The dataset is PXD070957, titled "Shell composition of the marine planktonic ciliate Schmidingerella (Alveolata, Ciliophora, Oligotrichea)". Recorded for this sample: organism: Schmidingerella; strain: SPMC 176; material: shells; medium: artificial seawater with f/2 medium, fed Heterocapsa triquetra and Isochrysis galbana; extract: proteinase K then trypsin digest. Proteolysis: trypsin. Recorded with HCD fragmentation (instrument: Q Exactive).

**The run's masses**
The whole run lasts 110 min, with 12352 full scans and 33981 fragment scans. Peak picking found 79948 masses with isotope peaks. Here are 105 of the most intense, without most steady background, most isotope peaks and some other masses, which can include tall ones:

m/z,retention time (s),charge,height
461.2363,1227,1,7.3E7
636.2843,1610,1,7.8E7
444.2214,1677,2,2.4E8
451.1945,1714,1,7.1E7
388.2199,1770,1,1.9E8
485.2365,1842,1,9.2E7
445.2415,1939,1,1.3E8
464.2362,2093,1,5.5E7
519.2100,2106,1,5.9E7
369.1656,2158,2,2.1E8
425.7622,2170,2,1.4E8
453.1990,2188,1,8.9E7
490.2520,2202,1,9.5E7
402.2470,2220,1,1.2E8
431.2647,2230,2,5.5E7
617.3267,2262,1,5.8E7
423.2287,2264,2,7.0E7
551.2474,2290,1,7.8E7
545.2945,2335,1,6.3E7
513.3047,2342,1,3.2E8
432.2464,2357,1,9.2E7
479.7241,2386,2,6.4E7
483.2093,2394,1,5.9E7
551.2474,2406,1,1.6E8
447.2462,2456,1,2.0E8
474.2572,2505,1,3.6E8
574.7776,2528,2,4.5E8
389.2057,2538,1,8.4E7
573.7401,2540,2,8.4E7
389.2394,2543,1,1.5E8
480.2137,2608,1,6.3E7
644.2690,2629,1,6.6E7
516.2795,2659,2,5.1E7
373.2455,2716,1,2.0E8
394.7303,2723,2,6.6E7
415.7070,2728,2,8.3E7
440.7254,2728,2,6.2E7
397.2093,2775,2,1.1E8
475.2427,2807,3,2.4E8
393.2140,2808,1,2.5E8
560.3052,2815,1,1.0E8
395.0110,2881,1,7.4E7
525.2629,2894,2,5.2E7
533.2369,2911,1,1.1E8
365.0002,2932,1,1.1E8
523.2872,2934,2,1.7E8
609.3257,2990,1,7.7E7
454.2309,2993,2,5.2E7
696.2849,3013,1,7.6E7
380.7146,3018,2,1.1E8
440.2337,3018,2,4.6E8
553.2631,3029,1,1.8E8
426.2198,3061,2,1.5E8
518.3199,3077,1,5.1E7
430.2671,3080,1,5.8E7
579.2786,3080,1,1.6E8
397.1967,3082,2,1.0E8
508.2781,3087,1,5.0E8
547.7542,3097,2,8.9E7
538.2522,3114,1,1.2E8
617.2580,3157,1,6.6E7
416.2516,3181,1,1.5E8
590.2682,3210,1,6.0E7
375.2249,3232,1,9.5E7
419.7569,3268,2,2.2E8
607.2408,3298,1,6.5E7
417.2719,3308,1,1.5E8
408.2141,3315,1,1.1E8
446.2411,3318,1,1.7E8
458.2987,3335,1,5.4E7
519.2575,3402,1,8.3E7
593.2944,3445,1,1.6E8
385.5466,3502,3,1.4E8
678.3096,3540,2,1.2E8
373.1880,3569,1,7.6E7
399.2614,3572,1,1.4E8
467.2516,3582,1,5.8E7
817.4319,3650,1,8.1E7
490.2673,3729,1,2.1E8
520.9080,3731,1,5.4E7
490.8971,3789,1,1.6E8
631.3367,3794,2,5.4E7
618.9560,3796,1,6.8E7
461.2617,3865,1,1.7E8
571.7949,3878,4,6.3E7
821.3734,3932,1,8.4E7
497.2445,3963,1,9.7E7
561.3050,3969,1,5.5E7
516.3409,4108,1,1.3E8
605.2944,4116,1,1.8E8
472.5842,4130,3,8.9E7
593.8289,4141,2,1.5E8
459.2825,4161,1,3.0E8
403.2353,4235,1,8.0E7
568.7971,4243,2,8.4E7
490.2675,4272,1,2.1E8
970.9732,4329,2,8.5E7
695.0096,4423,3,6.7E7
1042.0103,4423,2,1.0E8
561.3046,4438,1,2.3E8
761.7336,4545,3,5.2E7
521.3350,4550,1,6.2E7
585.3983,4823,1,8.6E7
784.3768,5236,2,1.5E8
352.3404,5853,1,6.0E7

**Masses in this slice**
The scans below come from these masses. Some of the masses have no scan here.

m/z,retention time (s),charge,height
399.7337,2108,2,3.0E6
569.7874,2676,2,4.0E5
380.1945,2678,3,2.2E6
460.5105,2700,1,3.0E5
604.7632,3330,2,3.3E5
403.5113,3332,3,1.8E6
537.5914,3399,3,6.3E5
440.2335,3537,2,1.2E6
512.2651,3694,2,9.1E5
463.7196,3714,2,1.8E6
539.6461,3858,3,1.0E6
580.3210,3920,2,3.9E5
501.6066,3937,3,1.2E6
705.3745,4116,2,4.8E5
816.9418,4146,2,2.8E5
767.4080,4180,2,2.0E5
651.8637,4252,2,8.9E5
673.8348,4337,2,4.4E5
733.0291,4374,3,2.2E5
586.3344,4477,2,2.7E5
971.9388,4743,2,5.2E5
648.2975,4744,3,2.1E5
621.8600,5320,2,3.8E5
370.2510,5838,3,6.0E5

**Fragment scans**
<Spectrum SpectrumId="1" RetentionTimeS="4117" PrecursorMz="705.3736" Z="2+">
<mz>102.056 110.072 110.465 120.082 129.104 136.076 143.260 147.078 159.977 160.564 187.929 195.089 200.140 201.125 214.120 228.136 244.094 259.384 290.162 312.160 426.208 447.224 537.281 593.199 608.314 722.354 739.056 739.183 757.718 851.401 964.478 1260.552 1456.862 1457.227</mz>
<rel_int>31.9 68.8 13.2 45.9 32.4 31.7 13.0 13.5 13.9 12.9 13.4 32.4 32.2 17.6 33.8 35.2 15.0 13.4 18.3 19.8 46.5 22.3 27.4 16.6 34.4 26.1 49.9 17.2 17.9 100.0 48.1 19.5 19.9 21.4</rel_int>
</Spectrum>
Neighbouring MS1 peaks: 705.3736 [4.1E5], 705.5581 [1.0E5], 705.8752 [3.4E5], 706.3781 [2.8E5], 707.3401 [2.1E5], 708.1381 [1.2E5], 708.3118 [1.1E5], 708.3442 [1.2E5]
Sequences that fit:
  HGITQANELVNLT - 99%
Fragment assignments:
102.056 → y(1)-H2O
110.072 → Imm-H
195.089 → b(2)
200.140 → int NL-CO
214.120 → int VN
228.136 → int NL
244.094 → int NE
290.162 → b(3)-H2O
426.208 → b(8)²⁺
537.281 → b(5)
608.314 → b(6)
722.354 → b(7)
851.401 → b(8)
964.478 → b(9)

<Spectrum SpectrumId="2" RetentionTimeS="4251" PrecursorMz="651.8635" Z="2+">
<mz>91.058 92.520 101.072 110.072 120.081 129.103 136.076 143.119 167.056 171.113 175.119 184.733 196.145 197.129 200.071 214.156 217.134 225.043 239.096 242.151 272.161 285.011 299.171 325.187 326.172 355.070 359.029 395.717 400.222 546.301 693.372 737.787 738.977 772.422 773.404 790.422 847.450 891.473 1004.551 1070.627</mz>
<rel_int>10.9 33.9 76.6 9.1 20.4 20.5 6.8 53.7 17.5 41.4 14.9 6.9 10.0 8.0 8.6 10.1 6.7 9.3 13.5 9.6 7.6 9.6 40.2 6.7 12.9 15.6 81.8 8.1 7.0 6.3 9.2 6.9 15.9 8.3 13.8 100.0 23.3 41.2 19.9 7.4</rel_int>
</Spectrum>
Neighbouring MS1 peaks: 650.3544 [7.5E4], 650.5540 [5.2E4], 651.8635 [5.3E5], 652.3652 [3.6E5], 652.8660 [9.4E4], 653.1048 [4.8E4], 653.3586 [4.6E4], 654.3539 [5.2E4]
Sequences that fit:
  GLQITPFGQSVR - 99%
Fragment assignments:
101.072 → Imm-Q
120.081 → Imm-F
143.119 → a(2)
171.113 → b(2)
175.119 → y(1)
214.156 → int LQ-CO
242.151 → int LQ
299.171 → b(3)
395.717 → y(7)²⁺
546.301 → y(5)
693.372 → y(6)
773.404 → y(7)-NH3
790.422 → y(7)
891.473 → y(8)
1004.551 → y(9)

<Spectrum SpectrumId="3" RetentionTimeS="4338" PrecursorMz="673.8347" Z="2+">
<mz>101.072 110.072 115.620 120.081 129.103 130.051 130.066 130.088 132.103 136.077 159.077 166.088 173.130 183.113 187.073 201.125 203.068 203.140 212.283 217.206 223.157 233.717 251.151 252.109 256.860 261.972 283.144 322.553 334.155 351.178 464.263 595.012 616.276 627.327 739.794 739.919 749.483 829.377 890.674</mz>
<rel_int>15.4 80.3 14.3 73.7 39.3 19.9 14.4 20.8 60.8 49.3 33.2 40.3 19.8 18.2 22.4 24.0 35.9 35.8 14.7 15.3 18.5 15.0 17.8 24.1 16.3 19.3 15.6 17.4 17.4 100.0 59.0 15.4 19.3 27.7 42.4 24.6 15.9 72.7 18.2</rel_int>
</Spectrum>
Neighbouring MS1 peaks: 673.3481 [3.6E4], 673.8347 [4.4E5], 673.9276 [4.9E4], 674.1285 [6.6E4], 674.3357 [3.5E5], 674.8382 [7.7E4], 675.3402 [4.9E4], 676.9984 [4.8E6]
Sequences that fit:
  VNHLYSDLSDAL - 99%
Fragment assignments:
110.072 → Imm-H
132.103 → y(1)
136.077 → Imm-Y
159.077 → int DA-CO
173.130 → int LS-CO
183.113 → int LS-H2O
187.073 → int DA
201.125 → int LS
203.068 → int SD
203.140 → y(2)
223.157 → int HL-CO
251.151 → int HL
252.109 → int NH
334.155 → b(3)-NH3
351.178 → b(3)
464.263 → b(4)
627.327 → b(5)

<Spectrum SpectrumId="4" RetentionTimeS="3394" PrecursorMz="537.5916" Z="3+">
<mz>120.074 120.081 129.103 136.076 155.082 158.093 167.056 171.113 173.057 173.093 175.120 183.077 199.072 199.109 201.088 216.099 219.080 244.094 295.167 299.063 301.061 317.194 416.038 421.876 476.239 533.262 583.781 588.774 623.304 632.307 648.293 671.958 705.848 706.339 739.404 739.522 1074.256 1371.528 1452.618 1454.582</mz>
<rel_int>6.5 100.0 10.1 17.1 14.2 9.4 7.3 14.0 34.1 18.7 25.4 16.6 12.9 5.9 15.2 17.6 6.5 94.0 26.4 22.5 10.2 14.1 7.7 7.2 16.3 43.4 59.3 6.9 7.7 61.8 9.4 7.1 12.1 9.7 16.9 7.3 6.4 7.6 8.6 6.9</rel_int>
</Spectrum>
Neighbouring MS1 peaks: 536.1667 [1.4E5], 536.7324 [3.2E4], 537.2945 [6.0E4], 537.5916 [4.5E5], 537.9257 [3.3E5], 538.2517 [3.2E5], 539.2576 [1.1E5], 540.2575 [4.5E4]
Sequences that fit:
  EAFPTNFRDSEAAR - 99%
Fragment assignments:
120.081 → Imm-F
158.093 → y(1)-NH3
171.113 → int PT-CO
173.093 → a(2)
175.120 → y(1)
183.077 → b(2)-H2O
199.109 → int PT
201.088 → b(2)
216.099 → int TN
317.194 → y(3)
421.876 → y(11)³⁺
476.239 → y(8)²⁺
533.262 → y(5)
583.781 → y(10)²⁺
623.304 → y(11)-H2O²⁺
632.307 → y(11)²⁺
648.293 → y(6)
705.848 → y(12)²⁺

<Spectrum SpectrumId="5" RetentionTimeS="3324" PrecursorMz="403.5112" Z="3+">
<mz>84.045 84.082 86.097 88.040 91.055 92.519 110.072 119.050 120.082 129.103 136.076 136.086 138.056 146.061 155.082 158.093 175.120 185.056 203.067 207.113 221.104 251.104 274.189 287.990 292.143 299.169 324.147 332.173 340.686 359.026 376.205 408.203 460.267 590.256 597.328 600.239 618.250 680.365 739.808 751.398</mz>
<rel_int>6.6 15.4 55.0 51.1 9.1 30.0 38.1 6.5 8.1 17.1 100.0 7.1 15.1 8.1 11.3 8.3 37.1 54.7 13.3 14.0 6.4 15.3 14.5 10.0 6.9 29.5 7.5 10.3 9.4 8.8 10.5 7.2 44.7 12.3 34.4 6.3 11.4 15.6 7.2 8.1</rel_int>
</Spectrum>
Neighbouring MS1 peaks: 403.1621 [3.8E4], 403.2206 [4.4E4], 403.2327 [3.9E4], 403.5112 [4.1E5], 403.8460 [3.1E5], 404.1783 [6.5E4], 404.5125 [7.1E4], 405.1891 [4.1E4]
Sequences that fit:
  DDYAM(+15.99)HWVR - 99%
Fragment assignments:
88.040 → a(1)
110.072 → Imm-H
136.076 → Imm-Y
158.093 → y(1)-NH3
175.120 → y(1)
203.067 → a(2)
274.189 → y(2)
299.169 → y(4)²⁺
324.147 → int HW
376.205 → y(6)-CH4SO²⁺
408.203 → y(6)²⁺
460.267 → y(3)
597.328 → y(4)
680.365 → y(5)-CH4SO
751.398 → y(6)-CH4SO

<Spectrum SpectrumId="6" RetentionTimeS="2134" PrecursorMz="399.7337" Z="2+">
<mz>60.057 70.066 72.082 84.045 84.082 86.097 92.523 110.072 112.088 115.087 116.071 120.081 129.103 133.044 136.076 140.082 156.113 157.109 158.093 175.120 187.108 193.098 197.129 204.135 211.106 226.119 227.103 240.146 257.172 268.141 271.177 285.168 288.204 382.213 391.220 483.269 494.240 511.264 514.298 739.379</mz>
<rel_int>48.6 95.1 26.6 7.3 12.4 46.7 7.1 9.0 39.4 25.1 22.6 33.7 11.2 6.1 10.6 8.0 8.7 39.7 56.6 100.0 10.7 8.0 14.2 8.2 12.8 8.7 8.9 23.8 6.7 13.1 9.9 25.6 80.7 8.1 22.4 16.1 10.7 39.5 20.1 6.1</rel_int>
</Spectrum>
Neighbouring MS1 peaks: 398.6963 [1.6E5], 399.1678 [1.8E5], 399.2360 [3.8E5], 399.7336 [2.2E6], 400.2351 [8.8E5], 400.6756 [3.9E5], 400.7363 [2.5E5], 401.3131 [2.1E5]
Sequences that fit:
  RGPAELR - 60%
Fragment assignments:
70.066 → Imm-P
84.045 → Imm-E-H2O
86.097 → Imm-L/I
112.088 → Imm-R-NH3
157.109 → y(1)-H2O
158.093 → y(1)-NH3
175.120 → y(1)
226.119 → int GPA
271.177 → y(2)-NH3
288.204 → y(2)
382.213 → b(4)
391.220 → prec-NH3²⁺
483.269 → a(5)
494.240 → b(5)-NH3
511.264 → b(5)

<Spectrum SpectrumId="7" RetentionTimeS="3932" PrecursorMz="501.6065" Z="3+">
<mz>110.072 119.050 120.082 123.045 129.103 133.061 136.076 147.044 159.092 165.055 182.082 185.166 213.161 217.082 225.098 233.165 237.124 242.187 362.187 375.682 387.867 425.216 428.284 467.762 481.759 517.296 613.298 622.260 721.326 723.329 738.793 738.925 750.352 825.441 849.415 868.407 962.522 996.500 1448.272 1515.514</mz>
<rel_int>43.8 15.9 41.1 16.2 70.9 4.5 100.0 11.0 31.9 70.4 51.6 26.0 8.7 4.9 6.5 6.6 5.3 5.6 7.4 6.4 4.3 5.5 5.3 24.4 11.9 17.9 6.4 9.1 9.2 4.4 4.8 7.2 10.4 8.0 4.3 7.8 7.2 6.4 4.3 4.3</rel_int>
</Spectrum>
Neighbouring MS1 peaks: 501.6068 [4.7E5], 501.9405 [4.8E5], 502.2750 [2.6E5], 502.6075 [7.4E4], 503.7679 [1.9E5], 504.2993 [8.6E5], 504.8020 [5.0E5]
Sequences that fit:
  VLKSGPQDHVFIY - 75%
Fragment assignments:
110.072 → Imm-H
120.082 → Imm-F
136.076 → Imm-Y
182.082 → y(1)
185.166 → a(2)
213.161 → b(2)
242.187 → int LK
428.284 → b(4)
481.759 → b(9)²⁺
825.441 → b(8)
962.522 → b(9)

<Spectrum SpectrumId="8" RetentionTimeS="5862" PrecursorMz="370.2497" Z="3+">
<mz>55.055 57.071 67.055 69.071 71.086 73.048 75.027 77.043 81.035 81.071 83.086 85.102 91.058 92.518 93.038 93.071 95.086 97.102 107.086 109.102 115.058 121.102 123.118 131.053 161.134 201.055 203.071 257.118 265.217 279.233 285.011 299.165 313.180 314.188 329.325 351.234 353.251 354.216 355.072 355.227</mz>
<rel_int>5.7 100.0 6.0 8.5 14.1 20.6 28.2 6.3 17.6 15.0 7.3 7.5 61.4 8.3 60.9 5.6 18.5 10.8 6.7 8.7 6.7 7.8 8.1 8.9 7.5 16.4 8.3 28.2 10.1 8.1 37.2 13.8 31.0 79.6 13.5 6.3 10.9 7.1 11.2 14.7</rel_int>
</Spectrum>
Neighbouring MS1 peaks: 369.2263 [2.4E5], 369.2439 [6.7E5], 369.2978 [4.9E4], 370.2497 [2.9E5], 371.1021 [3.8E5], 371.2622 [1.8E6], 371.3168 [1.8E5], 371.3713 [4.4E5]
Sequences that fit: no reliable match

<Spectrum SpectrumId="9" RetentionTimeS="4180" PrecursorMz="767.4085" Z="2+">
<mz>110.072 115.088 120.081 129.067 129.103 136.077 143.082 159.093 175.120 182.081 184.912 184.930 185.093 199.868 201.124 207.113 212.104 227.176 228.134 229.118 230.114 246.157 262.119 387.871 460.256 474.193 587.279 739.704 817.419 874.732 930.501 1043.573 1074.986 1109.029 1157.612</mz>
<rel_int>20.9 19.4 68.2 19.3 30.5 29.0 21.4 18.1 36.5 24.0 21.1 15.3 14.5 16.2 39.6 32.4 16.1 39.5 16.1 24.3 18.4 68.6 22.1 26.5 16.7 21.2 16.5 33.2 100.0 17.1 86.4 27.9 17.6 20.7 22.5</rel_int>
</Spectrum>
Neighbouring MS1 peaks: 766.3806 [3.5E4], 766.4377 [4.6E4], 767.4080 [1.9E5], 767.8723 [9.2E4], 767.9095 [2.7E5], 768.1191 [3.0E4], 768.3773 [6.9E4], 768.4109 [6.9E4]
Sequences that fit:
  AASFNIITQQVDAR - 99%
Fragment assignments:
115.088 → a(2)
120.081 → Imm-F
143.082 → b(2)
175.120 → y(1)
212.104 → b(3)-H2O
227.176 → int II
228.134 → int NI
230.114 → b(3)
246.157 → y(2)
262.119 → int FN
460.256 → y(4)
474.193 → b(5)-NH3
587.279 → b(6)-NH3
817.419 → y(7)
930.501 → y(8)
1043.573 → y(9)

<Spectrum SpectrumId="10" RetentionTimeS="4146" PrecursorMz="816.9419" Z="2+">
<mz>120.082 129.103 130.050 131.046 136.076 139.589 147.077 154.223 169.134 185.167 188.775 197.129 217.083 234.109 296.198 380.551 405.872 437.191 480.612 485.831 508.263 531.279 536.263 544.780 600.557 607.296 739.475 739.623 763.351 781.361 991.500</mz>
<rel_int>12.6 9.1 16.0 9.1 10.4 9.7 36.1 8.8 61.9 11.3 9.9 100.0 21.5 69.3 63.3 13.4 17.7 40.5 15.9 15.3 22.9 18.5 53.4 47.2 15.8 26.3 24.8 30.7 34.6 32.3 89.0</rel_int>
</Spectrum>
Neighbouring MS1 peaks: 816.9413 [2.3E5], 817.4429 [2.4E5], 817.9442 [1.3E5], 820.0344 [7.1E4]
Sequences that fit:
  NGQHVASSPIPVVISQ - 99%
Fragment assignments:
130.050 → y(1)-NH3
147.077 → y(1)
169.134 → int PV-CO
197.129 → int PV
217.083 → y(2)-NH3
234.109 → y(2)
296.198 → int PVV
437.191 → b(4)
508.263 → a(5)
536.263 → b(5)
544.780 → b(11)²⁺
607.296 → b(6)
763.351 → b(8)-H2O
781.361 → b(8)
991.500 → b(10)

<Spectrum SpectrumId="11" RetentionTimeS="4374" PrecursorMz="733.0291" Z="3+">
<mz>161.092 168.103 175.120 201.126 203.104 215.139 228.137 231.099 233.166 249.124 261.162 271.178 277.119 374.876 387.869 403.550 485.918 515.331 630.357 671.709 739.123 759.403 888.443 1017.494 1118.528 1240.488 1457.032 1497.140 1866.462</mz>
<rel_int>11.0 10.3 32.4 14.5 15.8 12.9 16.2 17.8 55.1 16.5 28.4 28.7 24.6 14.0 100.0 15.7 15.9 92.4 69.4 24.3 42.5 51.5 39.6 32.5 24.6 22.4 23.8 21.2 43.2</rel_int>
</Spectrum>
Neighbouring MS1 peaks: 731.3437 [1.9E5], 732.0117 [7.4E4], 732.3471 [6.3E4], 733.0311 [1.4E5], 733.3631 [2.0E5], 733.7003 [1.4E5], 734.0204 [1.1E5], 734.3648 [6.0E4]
Sequences that fit:
  LFEFKGEDLTEEEDGGIIR - 90%
Fragment assignments:
175.120 → y(1)
203.104 → int TE-CO
215.139 → int LT
228.137 → int GGI
231.099 → int TE
233.166 → a(2)
249.124 → int FE-CO
261.162 → b(2)
271.178 → y(2)-NH3
277.119 → int FE
515.331 → y(5)
630.357 → y(6)
759.403 → y(7)
888.443 → y(8)
1017.494 → y(9)
1118.528 → y(10)

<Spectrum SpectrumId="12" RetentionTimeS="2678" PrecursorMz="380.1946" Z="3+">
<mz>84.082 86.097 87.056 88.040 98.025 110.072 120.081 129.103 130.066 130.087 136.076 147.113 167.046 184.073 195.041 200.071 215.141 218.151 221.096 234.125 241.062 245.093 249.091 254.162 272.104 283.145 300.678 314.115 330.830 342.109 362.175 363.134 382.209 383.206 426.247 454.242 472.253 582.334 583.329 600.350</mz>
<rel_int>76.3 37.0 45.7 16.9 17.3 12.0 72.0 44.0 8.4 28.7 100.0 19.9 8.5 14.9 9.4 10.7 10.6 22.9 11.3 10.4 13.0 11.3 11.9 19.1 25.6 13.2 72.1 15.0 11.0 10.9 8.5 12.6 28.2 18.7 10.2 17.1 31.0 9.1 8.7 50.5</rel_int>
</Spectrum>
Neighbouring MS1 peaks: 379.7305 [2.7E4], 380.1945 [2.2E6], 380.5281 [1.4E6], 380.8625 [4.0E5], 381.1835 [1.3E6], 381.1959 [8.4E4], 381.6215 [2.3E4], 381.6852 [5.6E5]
Sequences that fit:
  NNFYPREAK - 95%
Fragment assignments:
84.082 → Imm-K-NH3
87.056 → a(1)
120.081 → Imm-F
129.103 → y(1)-H2O
130.087 → y(1)-NH3
136.076 → Imm-Y
147.113 → y(1)
218.151 → y(2)
254.162 → int PR
300.678 → y(5)²⁺
382.209 → y(6)²⁺
383.206 → int PRE
454.242 → int PREA
582.334 → y(5)-H2O
600.350 → y(5)

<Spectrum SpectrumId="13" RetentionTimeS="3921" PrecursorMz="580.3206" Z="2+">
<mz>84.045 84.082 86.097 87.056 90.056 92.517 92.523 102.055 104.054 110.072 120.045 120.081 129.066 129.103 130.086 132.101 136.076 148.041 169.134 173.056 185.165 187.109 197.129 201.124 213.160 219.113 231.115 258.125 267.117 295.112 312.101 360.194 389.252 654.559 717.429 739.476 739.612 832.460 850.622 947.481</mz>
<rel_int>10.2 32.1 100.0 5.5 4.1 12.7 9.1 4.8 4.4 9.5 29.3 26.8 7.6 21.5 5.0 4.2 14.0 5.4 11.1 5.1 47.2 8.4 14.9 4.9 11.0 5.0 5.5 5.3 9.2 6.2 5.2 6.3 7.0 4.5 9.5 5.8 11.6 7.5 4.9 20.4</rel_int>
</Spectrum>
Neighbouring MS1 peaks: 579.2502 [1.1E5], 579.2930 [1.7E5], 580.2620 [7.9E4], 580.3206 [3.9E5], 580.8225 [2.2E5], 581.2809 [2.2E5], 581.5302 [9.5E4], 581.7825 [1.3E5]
Sequences that fit:
  VIDDTNITRL - 80%
Fragment assignments:
86.097 → Imm-L/I
87.056 → Imm-N
132.101 → y(1)
185.165 → a(2)
213.160 → b(2)
389.252 → y(3)
717.429 → y(6)
832.460 → y(7)
947.481 → y(8)

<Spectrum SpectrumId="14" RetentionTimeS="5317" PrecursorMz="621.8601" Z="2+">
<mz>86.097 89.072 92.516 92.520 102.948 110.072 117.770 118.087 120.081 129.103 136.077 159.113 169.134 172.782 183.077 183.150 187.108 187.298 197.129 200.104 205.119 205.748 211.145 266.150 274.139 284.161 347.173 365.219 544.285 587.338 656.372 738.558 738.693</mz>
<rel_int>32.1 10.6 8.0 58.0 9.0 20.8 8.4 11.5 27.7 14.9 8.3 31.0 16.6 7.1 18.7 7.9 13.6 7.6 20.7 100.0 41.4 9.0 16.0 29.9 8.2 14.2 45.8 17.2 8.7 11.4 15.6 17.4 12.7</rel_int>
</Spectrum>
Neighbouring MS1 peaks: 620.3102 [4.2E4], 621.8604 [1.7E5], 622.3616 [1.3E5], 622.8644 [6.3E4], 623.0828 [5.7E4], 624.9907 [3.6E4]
Sequences that fit:
  AQFVPLPVSVSV - 85%
Fragment assignments:
86.097 → Imm-L/I
118.087 → y(1)
120.081 → Imm-F
169.134 → int VP-CO
183.077 → b(2)-NH3
183.150 → int PL-CO
187.108 → y(2)-H2O
197.129 → int VP
200.104 → b(2)
205.119 → y(2)
211.145 → int PL
266.150 → int PVS-H2O
274.139 → int SVS
284.161 → int PVS
347.173 → b(3)
587.338 → y(6)

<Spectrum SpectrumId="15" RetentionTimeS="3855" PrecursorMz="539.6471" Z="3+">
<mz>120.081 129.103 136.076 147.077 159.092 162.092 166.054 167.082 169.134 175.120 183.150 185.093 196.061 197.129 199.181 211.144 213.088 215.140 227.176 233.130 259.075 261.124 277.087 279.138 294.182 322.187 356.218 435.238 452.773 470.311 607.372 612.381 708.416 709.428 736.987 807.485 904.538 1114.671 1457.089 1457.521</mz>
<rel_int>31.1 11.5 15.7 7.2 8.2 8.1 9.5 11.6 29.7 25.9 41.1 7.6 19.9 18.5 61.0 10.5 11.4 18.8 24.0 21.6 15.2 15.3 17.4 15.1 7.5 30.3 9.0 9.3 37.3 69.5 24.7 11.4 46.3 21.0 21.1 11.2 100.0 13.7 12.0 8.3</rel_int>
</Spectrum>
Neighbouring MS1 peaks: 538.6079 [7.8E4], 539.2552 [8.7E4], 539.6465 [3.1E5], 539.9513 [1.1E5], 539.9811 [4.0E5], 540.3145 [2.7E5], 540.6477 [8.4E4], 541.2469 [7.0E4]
Sequences that fit:
  LLEM(+15.99)PLPVTHPVVR - 99%
Fragment assignments:
169.134 → int PV-CO
175.120 → y(1)
183.150 → int PL-CO
197.129 → int PV
199.181 → a(2)
211.144 → int PL
227.176 → b(2)
259.075 → int EM(+15.99)-H2O
277.087 → int EM(+15.99)
356.218 → b(3)
435.238 → int PVTH
452.773 → y(8)²⁺
470.311 → y(4)
607.372 → y(5)
708.416 → y(6)
807.485 → y(7)
904.538 → y(8)
1114.671 → y(10)

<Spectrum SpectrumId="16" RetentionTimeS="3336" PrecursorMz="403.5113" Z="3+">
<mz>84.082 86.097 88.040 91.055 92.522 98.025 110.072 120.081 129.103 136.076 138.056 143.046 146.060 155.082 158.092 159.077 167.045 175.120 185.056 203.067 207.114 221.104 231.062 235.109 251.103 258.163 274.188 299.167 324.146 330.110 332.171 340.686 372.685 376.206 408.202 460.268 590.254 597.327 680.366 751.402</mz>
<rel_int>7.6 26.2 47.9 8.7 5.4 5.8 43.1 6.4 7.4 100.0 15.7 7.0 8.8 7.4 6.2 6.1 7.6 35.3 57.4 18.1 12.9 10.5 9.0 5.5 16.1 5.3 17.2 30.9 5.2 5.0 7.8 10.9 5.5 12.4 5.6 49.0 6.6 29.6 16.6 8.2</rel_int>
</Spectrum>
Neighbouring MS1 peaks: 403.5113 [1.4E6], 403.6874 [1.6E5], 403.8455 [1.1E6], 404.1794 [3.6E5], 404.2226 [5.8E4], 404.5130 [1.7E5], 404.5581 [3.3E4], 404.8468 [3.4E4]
The same precursor as scan 5 and at about the same time. Recurring here: that scan's y(1), y(2), y(3), y(4), y(4)²⁺ and y(6)²⁺.
Sequences that fit:
  DDYAM(+15.99)HWVR - 99%
Fragment assignments:
88.040 → a(1)
110.072 → Imm-H
136.076 → Imm-Y
158.092 → y(1)-NH3
175.120 → y(1)
203.067 → a(2)
207.114 → int YA-CO
231.062 → b(2)
235.109 → int YA
274.188 → y(2)
299.167 → y(4)²⁺
324.146 → int HW
340.686 → y(5)-CH4SO²⁺
372.685 → y(5)²⁺
376.206 → y(6)-CH4SO²⁺
408.202 → y(6)²⁺
460.268 → y(3)
597.327 → y(4)
680.366 → y(5)-CH4SO
751.402 → y(6)-CH4SO

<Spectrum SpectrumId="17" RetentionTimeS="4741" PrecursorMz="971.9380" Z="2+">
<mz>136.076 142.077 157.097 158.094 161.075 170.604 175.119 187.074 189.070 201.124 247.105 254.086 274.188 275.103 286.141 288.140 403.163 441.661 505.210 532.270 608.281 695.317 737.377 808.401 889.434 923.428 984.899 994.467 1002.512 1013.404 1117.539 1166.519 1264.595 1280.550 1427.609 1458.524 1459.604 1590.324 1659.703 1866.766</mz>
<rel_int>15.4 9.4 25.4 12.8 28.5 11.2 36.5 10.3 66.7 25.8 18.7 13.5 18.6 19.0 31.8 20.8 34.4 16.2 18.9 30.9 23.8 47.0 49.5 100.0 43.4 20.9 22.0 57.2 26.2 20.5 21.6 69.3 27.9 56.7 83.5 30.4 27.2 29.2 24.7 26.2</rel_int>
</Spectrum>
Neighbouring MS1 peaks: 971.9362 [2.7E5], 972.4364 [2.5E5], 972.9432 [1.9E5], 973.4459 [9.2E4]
Sequences that fit:
  GMVDIFNGDADLSGMTGSR - 99%
Fragment assignments:
158.094 → y(1)-NH3
161.075 → a(2)
175.119 → y(1)
189.070 → b(2)
201.124 → int LS
288.140 → b(3)
403.163 → b(4)
608.281 → y(6)
695.317 → y(7)
808.401 → y(8)
923.428 → y(9)
994.467 → y(10)
1166.519 → y(12)
1280.550 → y(13)
1427.609 → y(14)

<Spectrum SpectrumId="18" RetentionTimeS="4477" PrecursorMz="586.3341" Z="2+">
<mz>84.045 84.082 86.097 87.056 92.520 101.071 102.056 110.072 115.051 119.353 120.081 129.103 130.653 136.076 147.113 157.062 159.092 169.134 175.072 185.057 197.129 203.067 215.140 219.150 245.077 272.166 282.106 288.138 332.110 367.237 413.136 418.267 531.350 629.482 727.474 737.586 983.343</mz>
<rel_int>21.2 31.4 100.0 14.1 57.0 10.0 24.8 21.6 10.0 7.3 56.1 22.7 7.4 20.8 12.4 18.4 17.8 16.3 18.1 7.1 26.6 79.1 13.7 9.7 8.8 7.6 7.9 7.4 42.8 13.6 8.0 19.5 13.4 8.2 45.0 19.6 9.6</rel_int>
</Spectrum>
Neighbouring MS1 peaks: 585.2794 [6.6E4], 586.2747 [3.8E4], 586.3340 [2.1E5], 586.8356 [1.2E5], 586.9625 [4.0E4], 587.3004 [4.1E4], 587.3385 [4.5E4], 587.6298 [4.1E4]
Sequences that fit:
  SDELPVLGLTK - 99%
Fragment assignments:
84.045 → Imm-E-H2O
84.082 → Imm-K-NH3
86.097 → Imm-L/I
102.056 → Imm-E
129.103 → y(1)-H2O
147.113 → y(1)
169.134 → int PV-CO
175.072 → a(2)
185.057 → b(2)-H2O
197.129 → int PV
203.067 → b(2)
215.140 → int LT
245.077 → int DE
332.110 → b(3)
367.237 → int PVLG
418.267 → y(4)
531.350 → y(5)
727.474 → y(7)

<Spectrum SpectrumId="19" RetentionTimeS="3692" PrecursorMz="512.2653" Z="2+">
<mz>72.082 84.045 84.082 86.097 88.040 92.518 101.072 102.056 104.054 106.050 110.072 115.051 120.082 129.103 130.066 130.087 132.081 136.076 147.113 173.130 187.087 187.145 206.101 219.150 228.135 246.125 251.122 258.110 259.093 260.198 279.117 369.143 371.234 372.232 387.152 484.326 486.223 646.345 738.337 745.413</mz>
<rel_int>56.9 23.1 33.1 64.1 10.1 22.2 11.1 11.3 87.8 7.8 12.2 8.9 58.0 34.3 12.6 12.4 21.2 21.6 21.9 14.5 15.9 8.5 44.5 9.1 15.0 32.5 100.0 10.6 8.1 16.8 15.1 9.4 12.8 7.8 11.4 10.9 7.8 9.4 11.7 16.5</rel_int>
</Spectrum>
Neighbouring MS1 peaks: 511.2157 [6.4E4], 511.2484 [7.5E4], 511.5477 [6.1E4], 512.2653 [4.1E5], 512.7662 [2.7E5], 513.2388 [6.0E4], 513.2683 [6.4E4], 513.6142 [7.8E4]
Sequences that fit:
  MFVQEELK - 65%
Fragment assignments:
72.082 → Imm-V
84.045 → Imm-E-H2O
84.082 → Imm-K-NH3
86.097 → Imm-L/I
101.072 → Imm-Q
102.056 → Imm-E
104.054 → Imm-M
120.082 → Imm-F
129.103 → y(1)-H2O
130.087 → y(1)-NH3
147.113 → y(1)
228.135 → int VQ
251.122 → a(2)
258.110 → int QE
259.093 → int EE
260.198 → y(2)
279.117 → b(2)
369.143 → int QEE-H2O
371.234 → y(3)-H2O
387.152 → int QEE
486.223 → int VQEE
646.345 → y(5)
745.413 → y(6)

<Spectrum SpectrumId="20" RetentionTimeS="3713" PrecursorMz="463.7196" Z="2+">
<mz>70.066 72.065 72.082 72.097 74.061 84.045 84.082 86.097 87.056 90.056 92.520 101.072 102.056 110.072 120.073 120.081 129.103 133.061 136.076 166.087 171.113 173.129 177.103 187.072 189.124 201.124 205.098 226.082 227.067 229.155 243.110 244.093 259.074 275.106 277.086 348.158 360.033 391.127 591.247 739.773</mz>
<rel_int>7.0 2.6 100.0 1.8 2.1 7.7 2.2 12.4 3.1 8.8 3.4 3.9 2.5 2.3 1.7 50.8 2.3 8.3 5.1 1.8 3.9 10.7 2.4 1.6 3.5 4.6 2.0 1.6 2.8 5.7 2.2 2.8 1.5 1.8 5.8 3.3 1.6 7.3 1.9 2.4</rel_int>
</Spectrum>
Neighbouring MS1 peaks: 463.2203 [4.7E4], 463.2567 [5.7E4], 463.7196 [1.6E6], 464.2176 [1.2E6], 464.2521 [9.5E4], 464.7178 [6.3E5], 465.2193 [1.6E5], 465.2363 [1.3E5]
Sequences that fit:
  TVM(+15.99)ENFVA - 65%
Fragment assignments:
72.082 → Imm-V
74.061 → a(1)
84.045 → Imm-E-H2O
87.056 → Imm-N
90.056 → y(1)
102.056 → Imm-E
120.081 → Imm-F
171.113 → y(2)-H2O
173.129 → a(2)
189.124 → y(2)
201.124 → b(2)
226.082 → int EN-H2O
244.093 → int EN
259.074 → int M(+15.99)E-H2O
277.086 → int M(+15.99)E
348.158 → b(3)
391.127 → int M(+15.99)EN
591.247 → b(5)

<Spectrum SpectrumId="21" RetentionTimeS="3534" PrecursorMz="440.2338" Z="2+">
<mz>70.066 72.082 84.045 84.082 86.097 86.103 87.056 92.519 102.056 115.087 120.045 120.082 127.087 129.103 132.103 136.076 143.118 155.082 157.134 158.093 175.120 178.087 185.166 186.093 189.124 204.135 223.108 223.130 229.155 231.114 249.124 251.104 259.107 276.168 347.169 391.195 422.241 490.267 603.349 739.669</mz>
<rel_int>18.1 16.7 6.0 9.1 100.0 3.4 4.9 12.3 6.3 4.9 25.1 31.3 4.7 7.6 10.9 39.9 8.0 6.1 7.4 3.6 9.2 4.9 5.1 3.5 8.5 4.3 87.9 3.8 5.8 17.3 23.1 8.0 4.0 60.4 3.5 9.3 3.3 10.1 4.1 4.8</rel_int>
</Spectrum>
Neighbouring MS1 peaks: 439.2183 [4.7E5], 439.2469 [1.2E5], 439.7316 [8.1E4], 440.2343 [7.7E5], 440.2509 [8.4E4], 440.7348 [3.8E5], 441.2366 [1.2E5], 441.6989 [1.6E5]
Sequences that fit:
  EFIVDTR - 99%
Fragment assignments:
72.082 → Imm-V
84.045 → Imm-E-H2O
86.097 → Imm-L/I
102.056 → a(1)
120.082 → Imm-F
158.093 → y(1)-NH3
175.120 → y(1)
249.124 → a(2)
259.107 → b(2)-H2O
276.168 → y(2)
391.195 → y(3)
490.267 → y(4)
603.349 → y(5)

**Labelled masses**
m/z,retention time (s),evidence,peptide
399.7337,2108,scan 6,RGPAELR (uncertain)
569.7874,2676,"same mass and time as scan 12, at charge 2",NNFYPREAK
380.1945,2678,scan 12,NNFYPREAK
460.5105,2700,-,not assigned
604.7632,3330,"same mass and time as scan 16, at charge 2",DDYAM(+15.99)HWVR
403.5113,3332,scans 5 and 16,DDYAM(+15.99)HWVR
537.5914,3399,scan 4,EAFPTNFRDSEAAR
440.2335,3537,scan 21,EFIVDTR
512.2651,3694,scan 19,MFVQEELK (uncertain)
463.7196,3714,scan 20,TVM(+15.99)ENFVA (uncertain)
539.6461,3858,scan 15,LLEM(+15.99)PLPVTHPVVR
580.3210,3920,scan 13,VIDDTNITRL (uncertain)
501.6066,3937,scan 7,VLKSGPQDHVFIY (uncertain)
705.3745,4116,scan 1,HGITQANELVNLT
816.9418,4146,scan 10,NGQHVASSPIPVVISQ
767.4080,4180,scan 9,AASFNIITQQVDAR
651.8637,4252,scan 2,GLQITPFGQSVR
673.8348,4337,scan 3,VNHLYSDLSDAL
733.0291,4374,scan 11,LFEFKGEDLTEEEDGGIIR
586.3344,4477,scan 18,SDELPVLGLTK
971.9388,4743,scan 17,GMVDIFNGDADLSGMTGSR
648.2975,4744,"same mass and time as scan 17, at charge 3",GMVDIFNGDADLSGMTGSR
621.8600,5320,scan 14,AQFVPLPVSVSV
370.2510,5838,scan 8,not assigned